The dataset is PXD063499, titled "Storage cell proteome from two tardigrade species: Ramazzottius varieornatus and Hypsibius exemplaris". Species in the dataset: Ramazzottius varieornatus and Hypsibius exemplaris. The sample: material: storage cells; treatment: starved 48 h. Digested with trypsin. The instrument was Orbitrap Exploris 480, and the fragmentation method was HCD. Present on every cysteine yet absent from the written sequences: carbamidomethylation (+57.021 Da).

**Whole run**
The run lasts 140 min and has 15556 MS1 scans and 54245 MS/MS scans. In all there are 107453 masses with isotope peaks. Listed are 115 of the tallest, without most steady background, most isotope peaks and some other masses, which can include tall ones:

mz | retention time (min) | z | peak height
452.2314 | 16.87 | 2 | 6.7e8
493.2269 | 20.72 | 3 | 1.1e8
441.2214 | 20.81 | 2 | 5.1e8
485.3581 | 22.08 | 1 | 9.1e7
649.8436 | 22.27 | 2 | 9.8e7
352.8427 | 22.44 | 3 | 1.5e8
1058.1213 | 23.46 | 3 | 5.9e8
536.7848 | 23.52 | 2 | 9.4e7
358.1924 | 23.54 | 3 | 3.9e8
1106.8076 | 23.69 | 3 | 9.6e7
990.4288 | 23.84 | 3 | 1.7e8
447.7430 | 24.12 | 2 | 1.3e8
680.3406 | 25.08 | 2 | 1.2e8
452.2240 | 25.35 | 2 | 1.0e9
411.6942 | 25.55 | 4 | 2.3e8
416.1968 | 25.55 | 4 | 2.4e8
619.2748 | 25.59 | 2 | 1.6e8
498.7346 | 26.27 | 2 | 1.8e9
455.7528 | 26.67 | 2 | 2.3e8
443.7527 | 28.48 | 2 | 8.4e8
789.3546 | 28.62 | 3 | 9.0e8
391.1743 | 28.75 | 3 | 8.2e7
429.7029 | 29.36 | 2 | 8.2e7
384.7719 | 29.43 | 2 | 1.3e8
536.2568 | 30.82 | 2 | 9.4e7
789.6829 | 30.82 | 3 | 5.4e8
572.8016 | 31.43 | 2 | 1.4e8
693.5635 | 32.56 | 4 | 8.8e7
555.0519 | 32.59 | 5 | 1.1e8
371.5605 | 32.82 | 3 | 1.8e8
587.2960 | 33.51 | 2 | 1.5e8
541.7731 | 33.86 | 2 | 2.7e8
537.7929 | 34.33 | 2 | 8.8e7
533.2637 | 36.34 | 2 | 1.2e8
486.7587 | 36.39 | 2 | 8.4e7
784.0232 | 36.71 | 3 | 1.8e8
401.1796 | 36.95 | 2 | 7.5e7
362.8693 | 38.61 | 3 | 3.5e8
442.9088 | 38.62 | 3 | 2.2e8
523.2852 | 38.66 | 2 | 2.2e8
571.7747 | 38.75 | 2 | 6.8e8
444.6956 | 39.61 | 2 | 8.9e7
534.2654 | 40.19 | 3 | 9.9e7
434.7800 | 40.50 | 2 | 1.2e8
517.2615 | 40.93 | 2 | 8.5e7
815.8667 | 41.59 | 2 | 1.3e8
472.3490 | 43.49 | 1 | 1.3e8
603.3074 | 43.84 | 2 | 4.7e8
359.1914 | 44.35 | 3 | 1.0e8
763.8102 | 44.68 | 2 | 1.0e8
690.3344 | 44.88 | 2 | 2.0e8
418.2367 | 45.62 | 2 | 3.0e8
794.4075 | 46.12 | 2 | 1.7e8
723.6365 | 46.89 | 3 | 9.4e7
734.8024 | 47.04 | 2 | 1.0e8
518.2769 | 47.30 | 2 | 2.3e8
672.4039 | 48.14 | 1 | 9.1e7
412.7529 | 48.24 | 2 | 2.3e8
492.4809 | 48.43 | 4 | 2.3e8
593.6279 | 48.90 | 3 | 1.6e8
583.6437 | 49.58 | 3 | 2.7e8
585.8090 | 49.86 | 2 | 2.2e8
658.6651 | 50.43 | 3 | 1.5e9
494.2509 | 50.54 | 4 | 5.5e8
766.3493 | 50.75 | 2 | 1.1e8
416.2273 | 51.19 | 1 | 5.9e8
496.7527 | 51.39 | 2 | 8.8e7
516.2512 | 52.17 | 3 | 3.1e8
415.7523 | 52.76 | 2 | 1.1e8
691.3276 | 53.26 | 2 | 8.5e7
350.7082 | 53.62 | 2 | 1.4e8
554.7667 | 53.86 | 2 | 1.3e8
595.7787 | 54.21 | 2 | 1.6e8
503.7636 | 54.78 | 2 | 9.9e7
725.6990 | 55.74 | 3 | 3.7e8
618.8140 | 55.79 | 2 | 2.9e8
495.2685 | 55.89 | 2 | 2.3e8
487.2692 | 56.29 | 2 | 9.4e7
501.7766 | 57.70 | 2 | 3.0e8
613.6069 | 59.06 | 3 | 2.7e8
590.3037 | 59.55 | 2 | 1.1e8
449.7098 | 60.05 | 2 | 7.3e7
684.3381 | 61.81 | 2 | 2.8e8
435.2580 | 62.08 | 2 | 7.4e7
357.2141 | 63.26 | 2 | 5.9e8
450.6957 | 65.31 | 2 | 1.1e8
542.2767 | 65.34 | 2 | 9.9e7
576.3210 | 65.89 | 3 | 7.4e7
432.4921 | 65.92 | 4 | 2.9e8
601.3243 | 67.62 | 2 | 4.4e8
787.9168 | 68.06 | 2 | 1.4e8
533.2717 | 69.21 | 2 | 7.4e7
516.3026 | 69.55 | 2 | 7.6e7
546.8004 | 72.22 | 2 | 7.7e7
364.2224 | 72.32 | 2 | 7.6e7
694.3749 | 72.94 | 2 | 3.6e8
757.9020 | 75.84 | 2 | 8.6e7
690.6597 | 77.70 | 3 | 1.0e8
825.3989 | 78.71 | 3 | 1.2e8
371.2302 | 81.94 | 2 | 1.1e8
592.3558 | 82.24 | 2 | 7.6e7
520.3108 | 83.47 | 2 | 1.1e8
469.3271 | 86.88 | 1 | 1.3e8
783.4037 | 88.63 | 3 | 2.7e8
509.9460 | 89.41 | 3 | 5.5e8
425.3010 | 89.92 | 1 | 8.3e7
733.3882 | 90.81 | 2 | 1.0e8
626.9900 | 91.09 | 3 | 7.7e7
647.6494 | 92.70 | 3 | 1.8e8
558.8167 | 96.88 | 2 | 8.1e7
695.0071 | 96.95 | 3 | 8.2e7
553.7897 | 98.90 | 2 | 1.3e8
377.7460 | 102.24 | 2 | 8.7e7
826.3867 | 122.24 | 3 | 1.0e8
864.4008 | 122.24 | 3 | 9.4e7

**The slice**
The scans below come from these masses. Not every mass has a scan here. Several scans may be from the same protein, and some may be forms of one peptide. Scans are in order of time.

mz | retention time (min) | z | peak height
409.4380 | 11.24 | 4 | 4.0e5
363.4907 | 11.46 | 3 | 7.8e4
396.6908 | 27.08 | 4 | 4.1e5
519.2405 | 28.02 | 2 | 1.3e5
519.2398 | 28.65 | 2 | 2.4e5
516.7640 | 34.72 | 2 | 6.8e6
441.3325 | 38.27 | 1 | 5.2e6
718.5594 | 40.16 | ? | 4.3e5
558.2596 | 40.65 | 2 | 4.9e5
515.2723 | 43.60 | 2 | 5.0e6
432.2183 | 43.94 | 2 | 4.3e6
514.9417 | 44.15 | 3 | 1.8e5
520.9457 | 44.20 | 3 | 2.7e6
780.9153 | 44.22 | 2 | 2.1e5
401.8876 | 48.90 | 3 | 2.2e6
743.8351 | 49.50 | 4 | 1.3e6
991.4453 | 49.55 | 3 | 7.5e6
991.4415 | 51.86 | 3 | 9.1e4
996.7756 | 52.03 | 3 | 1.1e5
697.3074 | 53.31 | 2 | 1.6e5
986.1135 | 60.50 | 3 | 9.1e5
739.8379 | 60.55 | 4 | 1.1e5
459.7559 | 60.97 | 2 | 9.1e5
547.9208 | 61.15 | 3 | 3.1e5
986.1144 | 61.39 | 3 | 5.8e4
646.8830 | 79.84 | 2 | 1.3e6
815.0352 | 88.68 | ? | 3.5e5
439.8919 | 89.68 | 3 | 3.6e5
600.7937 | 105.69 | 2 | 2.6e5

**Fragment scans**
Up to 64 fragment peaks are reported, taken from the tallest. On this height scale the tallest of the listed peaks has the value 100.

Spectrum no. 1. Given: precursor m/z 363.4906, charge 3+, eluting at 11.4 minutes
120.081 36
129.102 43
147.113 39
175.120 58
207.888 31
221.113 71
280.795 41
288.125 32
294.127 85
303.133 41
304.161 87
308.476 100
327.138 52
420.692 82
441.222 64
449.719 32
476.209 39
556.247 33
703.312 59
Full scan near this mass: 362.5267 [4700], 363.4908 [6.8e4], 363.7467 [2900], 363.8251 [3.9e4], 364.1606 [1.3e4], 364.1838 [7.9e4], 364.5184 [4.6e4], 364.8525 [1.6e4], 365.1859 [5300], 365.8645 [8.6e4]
Ion assignments: 175.120 [y1], 304.161 [y2], 441.222 [y3], 221.113 [y3++], 556.247 [y4], 703.312 [y5], 420.692 [y6++], 280.795 [y6+++], 120.081 [imm. F]
Proposed sequence: M(+15.99)THFDHER
Est. probability: 99%

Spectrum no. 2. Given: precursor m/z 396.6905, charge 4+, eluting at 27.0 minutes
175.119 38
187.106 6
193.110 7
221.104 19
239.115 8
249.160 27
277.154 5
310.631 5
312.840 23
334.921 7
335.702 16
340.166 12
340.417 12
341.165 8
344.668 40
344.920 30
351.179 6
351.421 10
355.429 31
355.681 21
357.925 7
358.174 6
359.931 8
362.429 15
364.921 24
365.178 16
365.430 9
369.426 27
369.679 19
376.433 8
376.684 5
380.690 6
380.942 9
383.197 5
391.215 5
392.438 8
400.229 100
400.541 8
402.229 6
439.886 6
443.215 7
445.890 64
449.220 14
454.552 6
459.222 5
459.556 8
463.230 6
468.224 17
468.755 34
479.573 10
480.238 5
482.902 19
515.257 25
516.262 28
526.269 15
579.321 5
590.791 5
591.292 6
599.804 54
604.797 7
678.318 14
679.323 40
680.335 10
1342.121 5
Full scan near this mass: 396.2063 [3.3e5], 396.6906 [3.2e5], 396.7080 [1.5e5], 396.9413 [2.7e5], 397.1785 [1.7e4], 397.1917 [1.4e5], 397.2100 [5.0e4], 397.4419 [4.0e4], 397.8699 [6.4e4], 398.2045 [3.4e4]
Against scan 1, the neutral mass is about 495.28 Da heavier. Recurring here: that scan's y1. Shifted by that mass, divided by the ion's charge: that scan's y3++ to 468.755 (y7++ here), y6+++ to 445.890 (y10+++ here).
Ion assignments: 175.119 [y1], 335.702 [y5++], 400.229 [y6++], 468.755 [y7++], 312.840 [y7+++], 526.269 [y8++], 351.179 [y8+++], 599.804 [y9++], 445.890 [y10+++], 479.573 [y11+++], 359.931 [y11++++], 591.292 [y9-NH3++], 380.690 [precursor-CH4SO++++], 392.438 [precursor-NH3++++], 380.942 [precursor-CH4SO++++ M+1]
Proposed sequence: M(+15.99)THFDHERIPER
Est. probability: 99%

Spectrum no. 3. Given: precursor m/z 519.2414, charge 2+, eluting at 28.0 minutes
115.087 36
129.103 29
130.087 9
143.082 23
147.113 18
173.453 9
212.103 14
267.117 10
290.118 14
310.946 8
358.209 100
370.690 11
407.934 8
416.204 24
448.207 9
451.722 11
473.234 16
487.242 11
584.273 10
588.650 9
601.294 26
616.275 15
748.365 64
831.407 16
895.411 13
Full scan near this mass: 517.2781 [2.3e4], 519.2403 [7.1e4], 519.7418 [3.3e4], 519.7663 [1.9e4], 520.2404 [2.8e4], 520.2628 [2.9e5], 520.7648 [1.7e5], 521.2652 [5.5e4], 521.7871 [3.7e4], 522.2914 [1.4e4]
Ion assignments: 147.113 [y1], 358.209 [y3], 473.234 [y4], 601.294 [y5], 748.365 [y6], 895.411 [y7], 448.207 [y7++], 143.082 [b2], 290.118 [b3], 129.103 [y1-H2O], 130.087 [y1-NH3], 584.273 [y5-NH3], 831.407 [y7-CH4SO], 416.204 [y7-CH4SO++], 616.275 [b6-CH4SO], 115.087 [a2], 487.242 [precursor-CH4SO++], 212.103 [internal PN]
Proposed sequence: AAM(+15.99)FQDPNK
Est. probability: 99%

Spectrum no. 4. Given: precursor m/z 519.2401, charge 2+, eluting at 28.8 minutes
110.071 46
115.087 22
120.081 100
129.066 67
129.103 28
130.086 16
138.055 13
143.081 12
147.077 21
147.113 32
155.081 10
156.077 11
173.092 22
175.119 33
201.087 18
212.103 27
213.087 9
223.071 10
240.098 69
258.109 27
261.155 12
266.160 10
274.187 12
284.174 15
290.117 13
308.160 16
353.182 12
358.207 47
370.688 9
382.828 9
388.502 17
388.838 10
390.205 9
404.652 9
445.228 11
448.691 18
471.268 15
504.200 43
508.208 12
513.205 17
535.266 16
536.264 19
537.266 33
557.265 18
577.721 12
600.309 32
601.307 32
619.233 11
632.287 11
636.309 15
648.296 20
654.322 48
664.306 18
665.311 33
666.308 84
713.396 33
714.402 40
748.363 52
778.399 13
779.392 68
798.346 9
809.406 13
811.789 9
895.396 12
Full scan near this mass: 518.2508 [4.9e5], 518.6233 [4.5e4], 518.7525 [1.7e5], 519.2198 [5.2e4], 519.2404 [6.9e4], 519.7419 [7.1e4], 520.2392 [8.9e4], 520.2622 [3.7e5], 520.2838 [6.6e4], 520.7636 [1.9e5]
Same precursor as scan 3. The peaks in common include that scan's b2, b3, y1, y3, y6 and y7.
Ion assignments: 147.113 [y1], 261.155 [y2], 358.207 [y3], 748.363 [y6], 895.396 [y7], 143.081 [b2], 290.117 [b3], 129.103 [y1-H2O], 130.086 [y1-NH3], 115.087 [a2], 120.081 [imm. F]
Proposed sequence: AAM(+15.99)FQDPNK
Est. probability: 98%

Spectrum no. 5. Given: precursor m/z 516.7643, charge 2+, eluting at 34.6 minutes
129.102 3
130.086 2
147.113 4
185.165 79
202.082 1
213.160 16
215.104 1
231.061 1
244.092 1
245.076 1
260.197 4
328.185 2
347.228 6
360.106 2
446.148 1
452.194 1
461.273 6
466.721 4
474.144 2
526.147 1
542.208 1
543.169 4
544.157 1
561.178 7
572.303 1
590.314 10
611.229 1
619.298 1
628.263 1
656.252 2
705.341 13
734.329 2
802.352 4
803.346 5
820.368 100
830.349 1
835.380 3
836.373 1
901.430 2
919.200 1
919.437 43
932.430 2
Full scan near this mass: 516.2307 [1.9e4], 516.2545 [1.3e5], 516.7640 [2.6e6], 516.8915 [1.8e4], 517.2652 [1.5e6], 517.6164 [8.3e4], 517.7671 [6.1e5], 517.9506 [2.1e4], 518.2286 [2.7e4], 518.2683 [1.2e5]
Ion assignments: 147.113 [y1], 260.197 [y2], 347.228 [y3], 461.273 [y4], 590.314 [y5], 705.341 [y6], 820.368 [y7], 919.437 [y8], 213.160 [b2], 328.185 [b3], 129.102 [y1-H2O], 130.086 [y1-NH3], 572.303 [y5-H2O], 802.352 [y7-H2O], 803.346 [y7-NH3], 901.430 [y8-H2O], 185.165 [a2], 202.082 [internal NS], 215.104 [internal VD], 231.061 [internal DD], 244.092 [internal EN], 245.076 [internal DE], 360.106 [internal DDE], 446.148 [internal DENS], 474.144 [internal DDEN]
Proposed sequence: IVDDENSLK
Est. probability: 99%

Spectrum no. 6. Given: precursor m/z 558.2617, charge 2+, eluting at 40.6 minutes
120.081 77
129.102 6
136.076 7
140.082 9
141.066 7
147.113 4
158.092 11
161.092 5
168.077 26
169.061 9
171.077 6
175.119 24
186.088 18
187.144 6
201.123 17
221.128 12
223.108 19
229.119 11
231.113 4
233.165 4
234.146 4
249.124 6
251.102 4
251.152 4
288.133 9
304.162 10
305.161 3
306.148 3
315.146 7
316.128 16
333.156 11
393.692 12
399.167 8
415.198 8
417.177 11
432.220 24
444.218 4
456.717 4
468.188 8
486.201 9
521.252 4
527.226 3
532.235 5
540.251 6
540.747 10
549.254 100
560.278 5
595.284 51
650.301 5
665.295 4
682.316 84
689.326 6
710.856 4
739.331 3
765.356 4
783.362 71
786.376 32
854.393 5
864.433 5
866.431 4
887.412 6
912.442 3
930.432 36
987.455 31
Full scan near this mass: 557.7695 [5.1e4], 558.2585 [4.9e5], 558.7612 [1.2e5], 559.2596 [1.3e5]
Ion assignments: 175.119 [y1], 304.162 [y2], 432.220 [y3], 595.284 [y4], 682.316 [y5], 783.362 [y6], 930.432 [y7], 987.455 [y8], 186.088 [b2], 333.156 [b3], 415.198 [y3-NH3], 665.295 [y5-NH3], 765.356 [y6-H2O], 456.717 [y7-H2O++], 168.077 [b2-H2O], 169.061 [b2-NH3], 315.146 [b3-H2O], 316.128 [b3-NH3], 417.177 [b4-NH3], 158.092 [a2], 305.161 [a3], 549.254 [precursor-H2O++], 221.128 [internal FT-CO], 223.108 [internal SY-CO], 231.113 [internal FT-H2O], 249.124 [internal FT], 251.102 [internal SY], 120.081 [imm. F], 136.076 [imm. Y]
Proposed sequence: QGFTSYQER
Est. probability: 99%

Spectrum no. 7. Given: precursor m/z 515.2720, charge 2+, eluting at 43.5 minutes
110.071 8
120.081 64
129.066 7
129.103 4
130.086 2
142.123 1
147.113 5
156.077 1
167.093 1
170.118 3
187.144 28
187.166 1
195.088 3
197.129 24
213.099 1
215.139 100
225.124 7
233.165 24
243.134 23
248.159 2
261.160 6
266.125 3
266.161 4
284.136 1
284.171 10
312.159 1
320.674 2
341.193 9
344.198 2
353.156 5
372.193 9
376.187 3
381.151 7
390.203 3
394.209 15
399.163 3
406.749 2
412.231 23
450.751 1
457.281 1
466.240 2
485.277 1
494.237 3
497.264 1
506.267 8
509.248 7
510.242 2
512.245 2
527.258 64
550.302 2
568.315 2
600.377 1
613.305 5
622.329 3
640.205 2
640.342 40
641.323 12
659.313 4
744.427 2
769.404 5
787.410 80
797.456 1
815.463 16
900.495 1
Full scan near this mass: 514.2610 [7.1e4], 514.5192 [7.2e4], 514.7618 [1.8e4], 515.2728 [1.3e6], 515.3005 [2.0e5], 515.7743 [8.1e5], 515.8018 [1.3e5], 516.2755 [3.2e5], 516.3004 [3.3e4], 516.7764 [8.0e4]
Ion assignments: 147.113 [y1], 284.171 [y2], 341.193 [y3], 412.231 [y4], 527.258 [y5], 640.342 [y6], 320.674 [y6++], 787.410 [y7], 394.209 [y7++], 900.495 [y8], 450.751 [y8++], 243.134 [b2], 390.203 [b3], 129.103 [y1-H2O], 130.086 [y1-NH3], 266.161 [y2-H2O], 509.248 [y5-H2O], 622.329 [y6-H2O], 312.159 [y6-NH3++], 769.404 [y7-H2O], 225.124 [b2-H2O], 372.193 [b3-H2O], 485.277 [b4-H2O], 215.139 [a2], 506.267 [precursor-H2O++], 129.066 [internal AG], 167.093 [internal GH-CO], 195.088 [internal GH], 233.165 [internal IF-CO], 261.160 [internal IF], 266.125 [internal AGH], 376.187 [internal FID], 381.151 [internal DAGH], 110.071 [imm. H], 120.081 [imm. F]
Proposed sequence: EIFIDAGHK
Est. probability: 99%

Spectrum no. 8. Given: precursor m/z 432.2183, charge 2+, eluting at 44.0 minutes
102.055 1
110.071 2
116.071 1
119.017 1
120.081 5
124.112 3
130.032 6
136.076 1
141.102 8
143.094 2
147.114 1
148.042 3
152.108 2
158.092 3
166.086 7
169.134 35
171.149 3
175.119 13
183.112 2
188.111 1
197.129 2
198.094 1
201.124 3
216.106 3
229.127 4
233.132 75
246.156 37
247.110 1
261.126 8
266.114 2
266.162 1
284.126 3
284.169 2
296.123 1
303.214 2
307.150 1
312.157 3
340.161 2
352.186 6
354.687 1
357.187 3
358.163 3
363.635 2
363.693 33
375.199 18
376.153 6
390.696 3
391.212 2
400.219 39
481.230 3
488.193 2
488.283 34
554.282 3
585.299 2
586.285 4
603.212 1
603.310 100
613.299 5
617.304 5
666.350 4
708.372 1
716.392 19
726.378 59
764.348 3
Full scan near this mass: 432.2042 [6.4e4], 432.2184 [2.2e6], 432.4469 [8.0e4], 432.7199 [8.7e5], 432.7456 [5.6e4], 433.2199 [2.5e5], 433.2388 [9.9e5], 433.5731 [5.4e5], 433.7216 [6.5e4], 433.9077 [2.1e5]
Ion assignments: 175.119 [y1], 246.156 [y2], 375.199 [y3], 488.283 [y4], 603.310 [y5], 716.392 [y6], 261.126 [b2], 376.153 [b3], 158.092 [y1-NH3], 229.127 [y2-NH3], 357.187 [y3-H2O], 585.299 [y5-H2O], 586.285 [y5-NH3], 197.129 [b2-CH4SO], 312.157 [b3-CH4SO], 554.282 [b5-CH4SO], 233.132 [a2], 400.219 [precursor-CH4SO++], 358.163 [internal DLE], 102.055 [imm. E]
Proposed sequence: M(+15.99)IDLEAR
Est. probability: 98%

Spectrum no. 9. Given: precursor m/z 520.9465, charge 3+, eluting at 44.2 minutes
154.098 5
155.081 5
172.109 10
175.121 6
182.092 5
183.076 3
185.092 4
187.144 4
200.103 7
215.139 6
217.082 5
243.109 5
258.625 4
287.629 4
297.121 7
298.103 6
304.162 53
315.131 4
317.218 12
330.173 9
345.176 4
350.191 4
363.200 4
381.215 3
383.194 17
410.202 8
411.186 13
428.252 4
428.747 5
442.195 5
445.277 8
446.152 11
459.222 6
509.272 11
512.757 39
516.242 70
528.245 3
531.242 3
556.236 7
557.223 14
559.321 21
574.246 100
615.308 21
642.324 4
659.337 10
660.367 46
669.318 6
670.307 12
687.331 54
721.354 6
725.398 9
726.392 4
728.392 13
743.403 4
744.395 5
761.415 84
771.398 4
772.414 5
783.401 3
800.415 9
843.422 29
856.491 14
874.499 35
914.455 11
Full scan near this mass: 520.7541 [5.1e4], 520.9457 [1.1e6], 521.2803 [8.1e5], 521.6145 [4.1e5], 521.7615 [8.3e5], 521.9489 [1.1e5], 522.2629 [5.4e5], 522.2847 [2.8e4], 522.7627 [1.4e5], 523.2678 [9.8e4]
Ion assignments: 317.218 [y3], 445.277 [y4], 559.321 [y5], 660.367 [y6], 761.415 [y7], 381.215 [y7++], 874.499 [y8], 345.176 [b3], 459.222 [b4], 574.246 [b5], 287.629 [b5++], 687.331 [b6], 800.415 [b7], 428.252 [y4-NH3], 743.403 [y7-H2O], 744.395 [y7-NH3], 856.491 [y8-H2O], 428.747 [y8-H2O++], 442.195 [b4-NH3], 556.236 [b5-H2O], 557.223 [b5-NH3], 669.318 [b6-H2O], 670.307 [b6-NH3], 659.337 [a6], 187.144 [internal LT-CO], 215.139 [internal LT], 217.082 [internal SE], 243.109 [internal NQ], 446.152 [internal SEND]
Proposed sequence: KSENDILTTNQGLK
Est. probability: 99%

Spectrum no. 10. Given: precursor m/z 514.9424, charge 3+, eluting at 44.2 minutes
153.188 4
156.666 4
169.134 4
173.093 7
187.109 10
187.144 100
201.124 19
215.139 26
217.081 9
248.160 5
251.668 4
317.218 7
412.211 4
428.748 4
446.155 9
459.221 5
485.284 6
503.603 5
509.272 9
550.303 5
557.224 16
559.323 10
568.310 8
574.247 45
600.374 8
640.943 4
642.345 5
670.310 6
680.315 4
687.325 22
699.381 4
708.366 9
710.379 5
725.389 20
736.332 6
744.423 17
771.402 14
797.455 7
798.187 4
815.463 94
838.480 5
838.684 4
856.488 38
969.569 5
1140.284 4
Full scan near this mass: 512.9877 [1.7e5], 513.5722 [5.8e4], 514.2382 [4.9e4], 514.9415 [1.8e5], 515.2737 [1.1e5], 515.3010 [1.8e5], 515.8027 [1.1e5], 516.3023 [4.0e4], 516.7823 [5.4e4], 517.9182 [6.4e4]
Against scan 9, this peptide measures about 18.01 Da lighter. Shared peaks include scan 9's b4, b5, b6, y3 and y5. Shifted by that mass: scan 9's y6 to 642.345, y8 to 856.488.
Ion assignments: 317.218 [y3], 559.323 [y5], 642.345 [y6], 856.488 [y8], 428.748 [y8++], 969.569 [y9], 485.284 [y9++], 173.093 [b3++], 459.221 [b4], 574.247 [b5], 687.325 [b6], 725.389 [y7-H2O], 838.480 [y8-H2O], 557.224 [b5-NH3], 670.310 [b6-NH3], 509.272 [precursor-NH3+++], 446.155 [internal SEND]
Proposed sequence: KSENDILTT(-18.01)NQGLK
Est. probability: 70%
Also possible: KSENDILT(-18.01)TNQGLK [20%]
The peaks do not settle the modification site.

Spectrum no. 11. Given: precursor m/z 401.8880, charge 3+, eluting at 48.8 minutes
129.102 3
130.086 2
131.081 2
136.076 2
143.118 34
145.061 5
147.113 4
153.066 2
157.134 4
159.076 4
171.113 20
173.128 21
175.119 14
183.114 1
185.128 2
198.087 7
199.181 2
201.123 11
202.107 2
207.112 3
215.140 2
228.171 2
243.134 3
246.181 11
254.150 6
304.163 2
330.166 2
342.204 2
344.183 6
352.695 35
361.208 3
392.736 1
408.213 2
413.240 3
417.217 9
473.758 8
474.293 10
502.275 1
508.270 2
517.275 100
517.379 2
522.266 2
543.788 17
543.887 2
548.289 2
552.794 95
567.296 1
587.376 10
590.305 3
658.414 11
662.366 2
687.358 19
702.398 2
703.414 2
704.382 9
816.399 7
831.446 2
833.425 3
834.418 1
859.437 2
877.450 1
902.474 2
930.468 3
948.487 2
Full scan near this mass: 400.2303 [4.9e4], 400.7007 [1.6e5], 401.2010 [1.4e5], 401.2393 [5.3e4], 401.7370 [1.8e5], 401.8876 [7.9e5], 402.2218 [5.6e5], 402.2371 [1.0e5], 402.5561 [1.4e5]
Ion assignments: 175.119 [y1], 304.163 [y2], 704.382 [y5], 352.695 [y5++], 833.425 [y6], 417.217 [y6++], 473.758 [y7++], 517.275 [y8++], 552.794 [y9++], 171.113 [b2], 590.305 [y4-NH3], 687.358 [y5-NH3], 344.183 [y5-NH3++], 816.399 [y6-NH3], 408.213 [y6-H2O++], 508.270 [y8-H2O++], 543.788 [y9-H2O++], 143.118 [a2], 131.081 [internal AS-CO], 159.076 [internal AS], 173.128 [internal SL-CO], 183.114 [internal SL-H2O], 201.123 [internal SL], 215.140 [internal LE-CO], 243.134 [internal LE], 330.166 [internal SLE]
Proposed sequence: VASLEPFRER
Est. probability: 99%

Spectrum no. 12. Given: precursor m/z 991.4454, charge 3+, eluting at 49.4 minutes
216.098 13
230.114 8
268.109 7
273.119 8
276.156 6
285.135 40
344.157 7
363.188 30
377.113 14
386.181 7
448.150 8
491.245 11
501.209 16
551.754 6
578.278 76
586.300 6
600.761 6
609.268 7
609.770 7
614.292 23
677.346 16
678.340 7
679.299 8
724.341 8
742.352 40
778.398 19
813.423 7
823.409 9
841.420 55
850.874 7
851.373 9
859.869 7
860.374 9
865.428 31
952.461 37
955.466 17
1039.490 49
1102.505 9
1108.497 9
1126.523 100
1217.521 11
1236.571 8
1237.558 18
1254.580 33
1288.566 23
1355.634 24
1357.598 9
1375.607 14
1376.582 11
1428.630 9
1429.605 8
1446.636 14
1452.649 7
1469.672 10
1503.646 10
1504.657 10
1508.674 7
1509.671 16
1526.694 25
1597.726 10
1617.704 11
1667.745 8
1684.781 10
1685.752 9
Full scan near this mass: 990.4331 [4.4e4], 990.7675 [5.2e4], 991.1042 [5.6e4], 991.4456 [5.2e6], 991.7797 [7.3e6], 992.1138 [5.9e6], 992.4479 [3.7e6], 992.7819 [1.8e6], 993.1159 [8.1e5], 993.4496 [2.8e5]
Ion assignments: 276.156 [y2], 363.188 [y3], 491.245 [y4], 578.278 [y5], 677.346 [y6], 778.398 [y7], 865.428 [y8], 952.461 [y9], 1039.490 [y10], 1126.523 [y11], 1254.580 [y12], 1355.634 [y13], 1469.672 [y14], 1526.694 [y15], 1597.726 [y16], 1684.781 [y17], 1236.571 [y24++], 285.135 [b2], 386.181 [b3], 501.209 [b4], 614.292 [b5], 742.352 [b6], 841.420 [b7], 955.466 [b8], 1102.505 [b9], 551.754 [b9++], 1217.521 [b10], 609.268 [b10++], 1288.566 [b11], 1375.607 [b12], 1446.636 [b13], 1503.646 [b14], 1617.704 [b15], 859.869 [b16++], 1237.558 [y12-NH3], 1452.649 [y14-NH3], 1508.674 [y15-H2O], 1509.671 [y15-NH3], 1667.745 [y17-NH3], 724.341 [b6-H2O], 823.409 [b7-H2O], 600.761 [b10-NH3++], 1357.598 [b12-H2O], 679.299 [b12-H2O++], 1428.630 [b13-H2O], 1429.605 [b13-NH3], 850.874 [b16-H2O++], 851.373 [b16-NH3++], 586.300 [a5], 813.423 [a7], 216.098 [internal NT], 230.114 [internal TQ], 273.119 [internal GNT], 344.157 [internal NTQ], 377.113 [internal NM(+15.99)D], 448.150 [internal NM(+15.99)DA], 609.770 [b10++ M+1], 860.374 [b16++ M+1], 1504.657 [b14 M+1]
Proposed sequence: FHTDIQVNM(+15.99)DASAGNTQSSSSTVSQSEK
Est. probability: 99%

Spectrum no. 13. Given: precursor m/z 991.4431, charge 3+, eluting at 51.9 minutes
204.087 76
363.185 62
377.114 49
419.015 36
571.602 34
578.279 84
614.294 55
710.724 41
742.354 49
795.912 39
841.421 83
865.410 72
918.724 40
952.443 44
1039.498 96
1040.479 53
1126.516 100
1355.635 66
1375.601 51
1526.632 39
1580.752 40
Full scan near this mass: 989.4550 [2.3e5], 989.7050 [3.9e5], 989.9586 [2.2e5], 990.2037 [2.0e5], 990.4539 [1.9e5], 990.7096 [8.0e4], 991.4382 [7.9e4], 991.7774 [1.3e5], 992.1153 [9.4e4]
The same precursor as scan 12, but 3 min later. The peaks in common include scan 12's b12, y3, y5, y8, y9, y10, y11 and y13.
Ion assignments: 363.185 [y3], 578.279 [y5], 865.410 [y8], 952.443 [y9], 1039.498 [y10], 1126.516 [y11], 1355.635 [y13], 614.294 [b5], 742.354 [b6], 841.421 [b7], 1375.601 [b12], 377.114 [internal NM(+15.99)D]
Proposed sequence: FHTDIQVNM(+15.99)DASAGNTQSSSSTVSQSEK
Est. probability: 90%

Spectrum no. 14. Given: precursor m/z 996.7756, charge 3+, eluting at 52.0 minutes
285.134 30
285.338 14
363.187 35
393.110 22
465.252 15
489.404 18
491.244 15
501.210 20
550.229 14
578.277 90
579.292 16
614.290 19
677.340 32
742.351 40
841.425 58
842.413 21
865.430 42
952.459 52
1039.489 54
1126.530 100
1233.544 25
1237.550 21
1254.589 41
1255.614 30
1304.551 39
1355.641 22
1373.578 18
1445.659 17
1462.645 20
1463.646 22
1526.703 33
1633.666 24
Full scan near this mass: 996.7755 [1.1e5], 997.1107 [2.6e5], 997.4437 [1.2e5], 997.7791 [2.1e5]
Compared with scan 12, this peptide measures about 15.99 Da heavier. The peaks in common include that scan's y6, y8, y9, y10, y11, y12, y13 and y15. Moved by the same mass: scan 12's b11 to 1304.551, b13 to 1462.645, b15 to 1633.666.
Ion assignments: 363.187 [y3], 491.244 [y4], 578.277 [y5], 677.340 [y6], 865.430 [y8], 952.459 [y9], 1039.489 [y10], 1126.530 [y11], 1254.589 [y12], 1355.641 [y13], 1526.703 [y15], 285.134 [b2], 501.210 [b4], 614.290 [b5], 742.351 [b6], 841.425 [b7], 1233.544 [b10], 1304.551 [b11], 1462.645 [b13], 1633.666 [b15], 1237.550 [y12-NH3], 1373.578 [b12-H2O], 393.110 [internal NM(+31.99)D], 1463.646 [b13 M+1]
Proposed sequence: FHTDIQVNM(+31.99)DASAGNTQSSSSTVSQSEK
Est. probability: 85%
Also possible: something else [15%]

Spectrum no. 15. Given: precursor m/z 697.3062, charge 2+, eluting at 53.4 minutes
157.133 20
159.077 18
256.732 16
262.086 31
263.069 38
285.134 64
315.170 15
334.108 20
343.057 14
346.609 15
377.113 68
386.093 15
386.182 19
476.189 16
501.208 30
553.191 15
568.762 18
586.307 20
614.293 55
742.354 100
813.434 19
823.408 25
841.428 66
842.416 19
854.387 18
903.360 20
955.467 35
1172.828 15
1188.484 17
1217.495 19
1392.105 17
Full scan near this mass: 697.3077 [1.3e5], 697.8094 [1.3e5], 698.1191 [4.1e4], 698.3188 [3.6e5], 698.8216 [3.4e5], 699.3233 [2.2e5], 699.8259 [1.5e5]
Against scan 12, the neutral mass is about 1578.72 Da lighter. Recurring here: that scan's b2, b3, b4, b5, b6 and b8.
Ion assignments: 553.191 [y5], 285.134 [b2], 386.182 [b3], 501.208 [b4], 614.293 [b5], 742.354 [b6], 955.467 [b8], 159.077 [y2-H2O], 823.408 [b7-H2O], 262.086 [internal NM(+15.99)], 263.069 [internal M(+15.99)D], 334.108 [internal M(+15.99)DA], 377.113 [internal NM(+15.99)D]
Proposed sequence: FHTDIQVNM(+15.99)DAS
Est. probability: 99%

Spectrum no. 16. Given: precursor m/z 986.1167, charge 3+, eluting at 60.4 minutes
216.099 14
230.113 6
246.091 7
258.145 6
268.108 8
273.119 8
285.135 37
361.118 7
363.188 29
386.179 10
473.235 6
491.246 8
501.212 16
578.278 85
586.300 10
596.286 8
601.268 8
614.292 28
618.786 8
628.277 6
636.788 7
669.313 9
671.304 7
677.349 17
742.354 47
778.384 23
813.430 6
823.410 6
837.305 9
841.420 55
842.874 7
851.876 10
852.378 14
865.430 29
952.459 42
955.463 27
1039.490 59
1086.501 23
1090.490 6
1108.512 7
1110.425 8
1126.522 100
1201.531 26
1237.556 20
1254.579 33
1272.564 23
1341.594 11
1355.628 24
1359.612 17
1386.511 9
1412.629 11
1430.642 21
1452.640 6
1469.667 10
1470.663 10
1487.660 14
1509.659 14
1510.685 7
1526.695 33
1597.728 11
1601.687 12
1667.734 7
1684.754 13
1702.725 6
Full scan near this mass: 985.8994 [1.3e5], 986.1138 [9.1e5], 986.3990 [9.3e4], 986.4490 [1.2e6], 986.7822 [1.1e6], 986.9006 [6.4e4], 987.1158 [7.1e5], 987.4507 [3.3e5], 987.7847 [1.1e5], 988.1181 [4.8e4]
Against scan 13, this peptide measures about 15.98 Da lighter. Recurring here: that scan's b7, y3, y5, y8, y9, y10, y11 and y13. Shifted by that mass: scan 13's b12 to 1359.612.
Ion assignments: 363.188 [y3], 491.246 [y4], 578.278 [y5], 677.349 [y6], 778.384 [y7], 865.430 [y8], 952.459 [y9], 1039.490 [y10], 1126.522 [y11], 1254.579 [y12], 1355.628 [y13], 1469.667 [y14], 1526.695 [y15], 1597.728 [y16], 1684.754 [y17], 842.874 [y17++], 285.135 [b2], 386.179 [b3], 501.212 [b4], 614.292 [b5], 742.354 [b6], 841.420 [b7], 955.463 [b8], 1086.501 [b9], 1201.531 [b10], 601.268 [b10++], 1272.564 [b11], 636.788 [b11++], 1359.612 [b12], 1430.642 [b13], 1487.660 [b14], 1601.687 [b15], 851.876 [b16++], 258.145 [y2-H2O], 473.235 [y4-H2O], 1108.512 [y11-H2O], 1237.556 [y12-NH3], 618.786 [y12-H2O++], 669.313 [y13-H2O++], 1452.640 [y14-NH3], 1509.659 [y15-NH3], 1667.734 [y17-NH3], 596.286 [b5-H2O], 823.410 [b7-H2O], 628.277 [b11-NH3++], 1341.594 [b12-H2O], 671.304 [b12-H2O++], 1412.629 [b13-H2O], 586.300 [a5], 813.430 [a7], 216.099 [internal NT], 230.113 [internal TQ], 246.091 [internal NM], 273.119 [internal GNT], 361.118 [internal NMD], 852.378 [b16++ M+1], 1470.663 [y14 M+1]
Proposed sequence: FHTDIQVNMDASAGNTQSSSSTVSQSEK
Est. probability: 99%

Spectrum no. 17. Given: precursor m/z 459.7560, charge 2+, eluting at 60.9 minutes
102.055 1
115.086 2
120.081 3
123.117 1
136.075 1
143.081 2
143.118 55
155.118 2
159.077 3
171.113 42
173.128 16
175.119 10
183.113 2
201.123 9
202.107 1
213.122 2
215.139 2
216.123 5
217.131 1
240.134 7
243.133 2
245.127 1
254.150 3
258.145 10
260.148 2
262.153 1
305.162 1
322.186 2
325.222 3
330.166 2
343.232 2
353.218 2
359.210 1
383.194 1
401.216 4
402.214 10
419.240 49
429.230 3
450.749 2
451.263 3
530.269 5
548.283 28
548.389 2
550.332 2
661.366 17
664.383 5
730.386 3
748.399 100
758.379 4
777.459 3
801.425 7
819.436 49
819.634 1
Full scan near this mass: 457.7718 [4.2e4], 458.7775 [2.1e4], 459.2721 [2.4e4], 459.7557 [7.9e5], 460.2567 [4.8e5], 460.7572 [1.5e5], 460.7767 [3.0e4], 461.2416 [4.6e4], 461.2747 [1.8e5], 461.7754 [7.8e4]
Relative to scan 11, the neutral mass is about 285.14 Da lighter. Recurring here: that scan's b2 and y1. Shifted by that mass: that scan's y5 to 419.240 (y3 here), y6 to 548.283 (y4 here).
Ion assignments: 175.119 [y1], 322.186 [y2], 419.240 [y3], 548.283 [y4], 661.366 [y5], 748.399 [y6], 819.436 [y7], 171.113 [b2], 258.145 [b3], 305.162 [y2-NH3], 402.214 [y3-NH3], 530.269 [y4-H2O], 730.386 [y6-H2O], 801.425 [y7-H2O], 401.216 [y7-H2O++], 240.134 [b3-H2O], 353.218 [b4-H2O], 143.118 [a2], 450.749 [precursor-H2O++], 159.077 [internal AS], 173.128 [internal SL-CO], 183.113 [internal SL-H2O], 201.123 [internal SL], 215.139 [internal LE-CO], 243.133 [internal LE], 245.127 [internal PF], 330.166 [internal SLE], 102.055 [imm. E], 120.081 [imm. F]
Proposed sequence: VASLEPFR
Est. probability: 99%

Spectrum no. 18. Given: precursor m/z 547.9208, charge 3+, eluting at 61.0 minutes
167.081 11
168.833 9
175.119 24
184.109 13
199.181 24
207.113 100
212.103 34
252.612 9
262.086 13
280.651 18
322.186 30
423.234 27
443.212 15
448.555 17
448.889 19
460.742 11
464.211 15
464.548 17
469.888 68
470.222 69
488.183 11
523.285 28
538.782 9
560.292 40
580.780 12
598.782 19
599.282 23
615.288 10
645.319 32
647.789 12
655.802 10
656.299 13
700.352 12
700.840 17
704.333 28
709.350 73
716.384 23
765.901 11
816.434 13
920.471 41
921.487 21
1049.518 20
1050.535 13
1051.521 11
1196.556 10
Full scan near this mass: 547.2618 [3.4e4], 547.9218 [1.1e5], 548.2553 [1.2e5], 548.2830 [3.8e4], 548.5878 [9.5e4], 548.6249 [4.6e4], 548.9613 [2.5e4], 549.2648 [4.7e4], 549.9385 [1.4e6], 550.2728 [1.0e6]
Ion assignments: 175.119 [y1], 322.186 [y2], 423.234 [y3], 560.292 [y4], 280.651 [y4++], 716.384 [y6], 920.471 [y8], 460.742 [y8++], 1049.518 [y9], 1196.556 [y10], 598.782 [y10++], 655.802 [y11++], 704.333 [y12++], 469.888 [y12+++], 207.113 [a2], 488.183 [internal PNM(+15.99)E], 470.222 [y12+++ M+1], 599.282 [y10++ M+1], 656.299 [y11++ M+1]
Proposed sequence: AYPNM(+15.99)EGFGVHTFR
Est. probability: 99%

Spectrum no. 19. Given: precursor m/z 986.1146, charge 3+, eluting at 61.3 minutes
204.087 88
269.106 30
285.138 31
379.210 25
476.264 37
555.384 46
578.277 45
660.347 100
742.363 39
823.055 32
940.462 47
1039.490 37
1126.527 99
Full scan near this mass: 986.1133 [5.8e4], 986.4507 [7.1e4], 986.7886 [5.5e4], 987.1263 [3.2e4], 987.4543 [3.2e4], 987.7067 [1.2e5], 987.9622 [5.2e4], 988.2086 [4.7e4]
The same precursor as scan 16. The peaks in common include scan 16's b2, b6, y5, y10 and y11.
Ion assignments: 578.277 [y5], 1039.490 [y10], 1126.527 [y11], 285.138 [b2], 742.363 [b6]
Proposed sequence: FHTDIQVNMDASAGNTQSSSSTVSQSEK
Est. probability: 60%
Also possible: something else [40%]

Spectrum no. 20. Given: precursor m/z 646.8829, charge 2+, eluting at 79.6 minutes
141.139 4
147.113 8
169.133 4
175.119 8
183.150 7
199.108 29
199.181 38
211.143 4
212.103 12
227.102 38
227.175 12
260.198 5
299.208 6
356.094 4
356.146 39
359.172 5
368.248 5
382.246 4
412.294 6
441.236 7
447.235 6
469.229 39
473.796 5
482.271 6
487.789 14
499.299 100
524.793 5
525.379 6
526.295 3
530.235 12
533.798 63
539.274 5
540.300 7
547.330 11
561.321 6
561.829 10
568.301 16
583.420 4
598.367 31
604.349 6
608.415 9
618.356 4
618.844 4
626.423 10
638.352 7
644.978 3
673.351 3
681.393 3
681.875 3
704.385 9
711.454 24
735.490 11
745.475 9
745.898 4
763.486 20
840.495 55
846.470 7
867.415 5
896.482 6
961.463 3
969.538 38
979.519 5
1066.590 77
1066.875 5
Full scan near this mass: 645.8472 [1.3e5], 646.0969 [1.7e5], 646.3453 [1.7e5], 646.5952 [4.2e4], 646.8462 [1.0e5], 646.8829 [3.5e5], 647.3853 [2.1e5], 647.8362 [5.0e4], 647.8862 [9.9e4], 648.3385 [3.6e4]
Ion assignments: 175.119 [y1], 499.299 [y4], 598.367 [y5], 711.454 [y6], 840.495 [y7], 969.538 [y8], 1066.590 [y9], 533.798 [y9++], 227.175 [b2], 482.271 [y4-NH3], 524.793 [y9-H2O++], 199.181 [a2], 183.150 [internal IP-CO], 199.108 [internal PE-CO], 211.143 [internal IP], 227.102 [internal PE], 356.146 [internal PEE], 469.229 [internal IPEE], 568.301 [internal PEELV]
Proposed sequence: IIPEELVPVQR
Est. probability: 75%
Also possible: LIPEELVPVQR [20%]
Leucine and isoleucine cannot be told apart here.

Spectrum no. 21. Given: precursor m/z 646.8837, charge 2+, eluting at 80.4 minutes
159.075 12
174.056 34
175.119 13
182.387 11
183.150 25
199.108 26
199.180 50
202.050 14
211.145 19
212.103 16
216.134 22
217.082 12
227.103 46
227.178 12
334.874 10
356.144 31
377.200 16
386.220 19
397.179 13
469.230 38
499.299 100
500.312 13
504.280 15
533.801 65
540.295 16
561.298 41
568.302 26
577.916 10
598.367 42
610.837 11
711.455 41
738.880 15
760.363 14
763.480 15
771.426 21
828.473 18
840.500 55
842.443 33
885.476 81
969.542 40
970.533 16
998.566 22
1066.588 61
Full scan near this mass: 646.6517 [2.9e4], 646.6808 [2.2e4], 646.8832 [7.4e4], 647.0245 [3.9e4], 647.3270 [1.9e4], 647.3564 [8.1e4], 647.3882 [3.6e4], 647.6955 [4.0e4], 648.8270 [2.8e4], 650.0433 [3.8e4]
Ion assignments: 175.119 [y1], 499.299 [y4], 598.367 [y5], 711.455 [y6], 840.500 [y7], 969.542 [y8], 1066.588 [y9], 533.801 [y9++], 227.178 [b2], 199.180 [a2], 356.144 [internal PEE], 469.230 [internal IPEE], 568.302 [internal PEELV]
Proposed sequence: IIPEELVPVQR
Est. probability: 75%
Also possible: LIPEELVPVQR [20%]
Leucine and isoleucine cannot be told apart here.

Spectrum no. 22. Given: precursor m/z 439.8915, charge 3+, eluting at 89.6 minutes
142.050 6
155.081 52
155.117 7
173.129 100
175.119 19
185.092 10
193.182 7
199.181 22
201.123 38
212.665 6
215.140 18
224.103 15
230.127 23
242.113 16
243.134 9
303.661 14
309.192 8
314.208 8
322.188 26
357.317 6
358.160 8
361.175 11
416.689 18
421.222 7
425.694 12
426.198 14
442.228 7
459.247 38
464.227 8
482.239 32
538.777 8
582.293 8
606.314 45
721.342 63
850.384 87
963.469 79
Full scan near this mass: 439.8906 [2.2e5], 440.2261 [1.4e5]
Ion assignments: 175.119 [y1], 322.188 [y2], 459.247 [y3], 230.127 [y3++], 606.314 [y4], 303.661 [y4++], 721.342 [y5], 361.175 [y5++], 850.384 [y6], 425.694 [y6++], 963.469 [y7], 482.239 [y7++], 538.777 [y8++], 582.293 [y9++], 155.081 [b2], 242.113 [b3], 416.689 [y6-H2O++], 224.103 [b3-H2O], 173.129 [internal SL-CO], 185.092 [internal PS], 201.123 [internal SL], 215.140 [internal LE-CO], 243.134 [internal LE], 314.208 [internal SLL], 358.160 [internal LED]
Proposed sequence: GPSLLEDFHFR
Est. probability: 99%

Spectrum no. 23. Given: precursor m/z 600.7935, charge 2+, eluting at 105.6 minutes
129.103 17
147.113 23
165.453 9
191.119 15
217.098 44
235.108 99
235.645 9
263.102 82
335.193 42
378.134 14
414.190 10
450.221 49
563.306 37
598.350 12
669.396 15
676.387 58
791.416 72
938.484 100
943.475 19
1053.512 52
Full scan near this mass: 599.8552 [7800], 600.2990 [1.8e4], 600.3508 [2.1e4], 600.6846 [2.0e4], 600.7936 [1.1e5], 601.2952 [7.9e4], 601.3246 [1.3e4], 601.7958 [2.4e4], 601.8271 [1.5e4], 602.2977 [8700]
Ion assignments: 147.113 [y1], 335.193 [y3], 450.221 [y4], 563.306 [y5], 676.387 [y6], 791.416 [y7], 938.484 [y8], 1053.512 [y9], 263.102 [b2], 129.103 [y1-H2O], 235.108 [a2]
Proposed sequence: FDFDLLDSTK
Est. probability: 99%

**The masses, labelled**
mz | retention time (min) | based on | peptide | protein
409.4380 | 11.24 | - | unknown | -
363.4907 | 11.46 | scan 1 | M(+15.99)THFDHER | Catalase (A0A1D1VXF6)
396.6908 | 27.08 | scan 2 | M(+15.99)THFDHERIPER | Catalase (A0A1D1VXF6)
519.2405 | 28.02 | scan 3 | AAM(+15.99)FQDPNK | Catalase (A0A1D1VXF6)
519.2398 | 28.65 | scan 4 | AAM(+15.99)FQDPNK | Catalase (A0A1D1VXF6)
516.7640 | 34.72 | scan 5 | IVDDENSLK | Catalase (A0A1D1VXF6)
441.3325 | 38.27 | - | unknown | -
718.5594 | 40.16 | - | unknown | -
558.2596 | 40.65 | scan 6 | QGFTSYQER | Catalase (A0A1D1VXF6)
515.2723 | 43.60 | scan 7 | EIFIDAGHK | Catalase (A0A1D1VXF6)
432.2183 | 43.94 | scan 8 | M(+15.99)IDLEAR | CAHS16 (A0A1D1W6J1)
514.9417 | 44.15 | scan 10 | KSENDILTT(-18.01)NQGLK (site uncertain) | Catalase (A0A1D1VXF6)
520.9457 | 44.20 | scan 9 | KSENDILTTNQGLK | Catalase (A0A1D1VXF6)
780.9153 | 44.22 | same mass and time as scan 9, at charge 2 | KSENDILTTNQGLK | Catalase (A0A1D1VXF6)
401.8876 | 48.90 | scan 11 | VASLEPFRER | Catalase (A0A1D1VXF6)
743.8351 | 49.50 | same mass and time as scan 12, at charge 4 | FHTDIQVNM(+15.99)DASAGNTQSSSSTVSQSEK | CAHS16 (A0A1D1W6J1)
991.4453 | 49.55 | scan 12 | FHTDIQVNM(+15.99)DASAGNTQSSSSTVSQSEK | CAHS16 (A0A1D1W6J1)
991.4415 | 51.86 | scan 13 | FHTDIQVNM(+15.99)DASAGNTQSSSSTVSQSEK | CAHS16 (A0A1D1W6J1)
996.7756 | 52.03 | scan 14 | FHTDIQVNM(+31.99)DASAGNTQSSSSTVSQSEK | CAHS16 (A0A1D1W6J1)
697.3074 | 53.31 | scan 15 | FHTDIQVNM(+15.99)DAS | CAHS16 (A0A1D1W6J1)
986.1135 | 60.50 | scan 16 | FHTDIQVNMDASAGNTQSSSSTVSQSEK | CAHS16 (A0A1D1W6J1)
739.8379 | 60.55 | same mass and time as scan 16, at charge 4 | FHTDIQVNMDASAGNTQSSSSTVSQSEK | CAHS16 (A0A1D1W6J1)
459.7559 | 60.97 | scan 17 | VASLEPFR | Catalase (A0A1D1VXF6)
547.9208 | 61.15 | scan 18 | AYPNM(+15.99)EGFGVHTFR | Catalase (A0A1D1VXF6)
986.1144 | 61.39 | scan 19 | FHTDIQVNMDASAGNTQSSSSTVSQSEK (uncertain) | CAHS16 (A0A1D1W6J1), if the peptide is right
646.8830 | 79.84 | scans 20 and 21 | IIPEELVPVQR (I or L uncertain) | Catalase (A0A1D1VXF6)
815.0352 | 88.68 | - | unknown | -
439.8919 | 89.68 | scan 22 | GPSLLEDFHFR | Catalase (A0A1D1VXF6)
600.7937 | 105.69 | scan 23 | FDFDLLDSTK | Catalase (A0A1D1VXF6)

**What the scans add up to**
- Scans 1, 2, 3, 4, 5, 6, 7, 9, 10, 11, 17, 18, 20, 21, 22 and 23: 13 peptides of Catalase (RvY_15726-1, A0A1D1VXF6). These scans cover residues 27-35, 57-89, 94-104, 107-118, 143-151, 258-271, 342-362 and 471-479 of its 749 residues.
- Scans 8, 12, 13, 14, 15 and 16: 3 peptides of CAHS16 (RvY_18645-1, A0A1D1W6J1). These scans cover residues 165-171 and 193-220 of its 228 residues. Scan 19 may belong here too.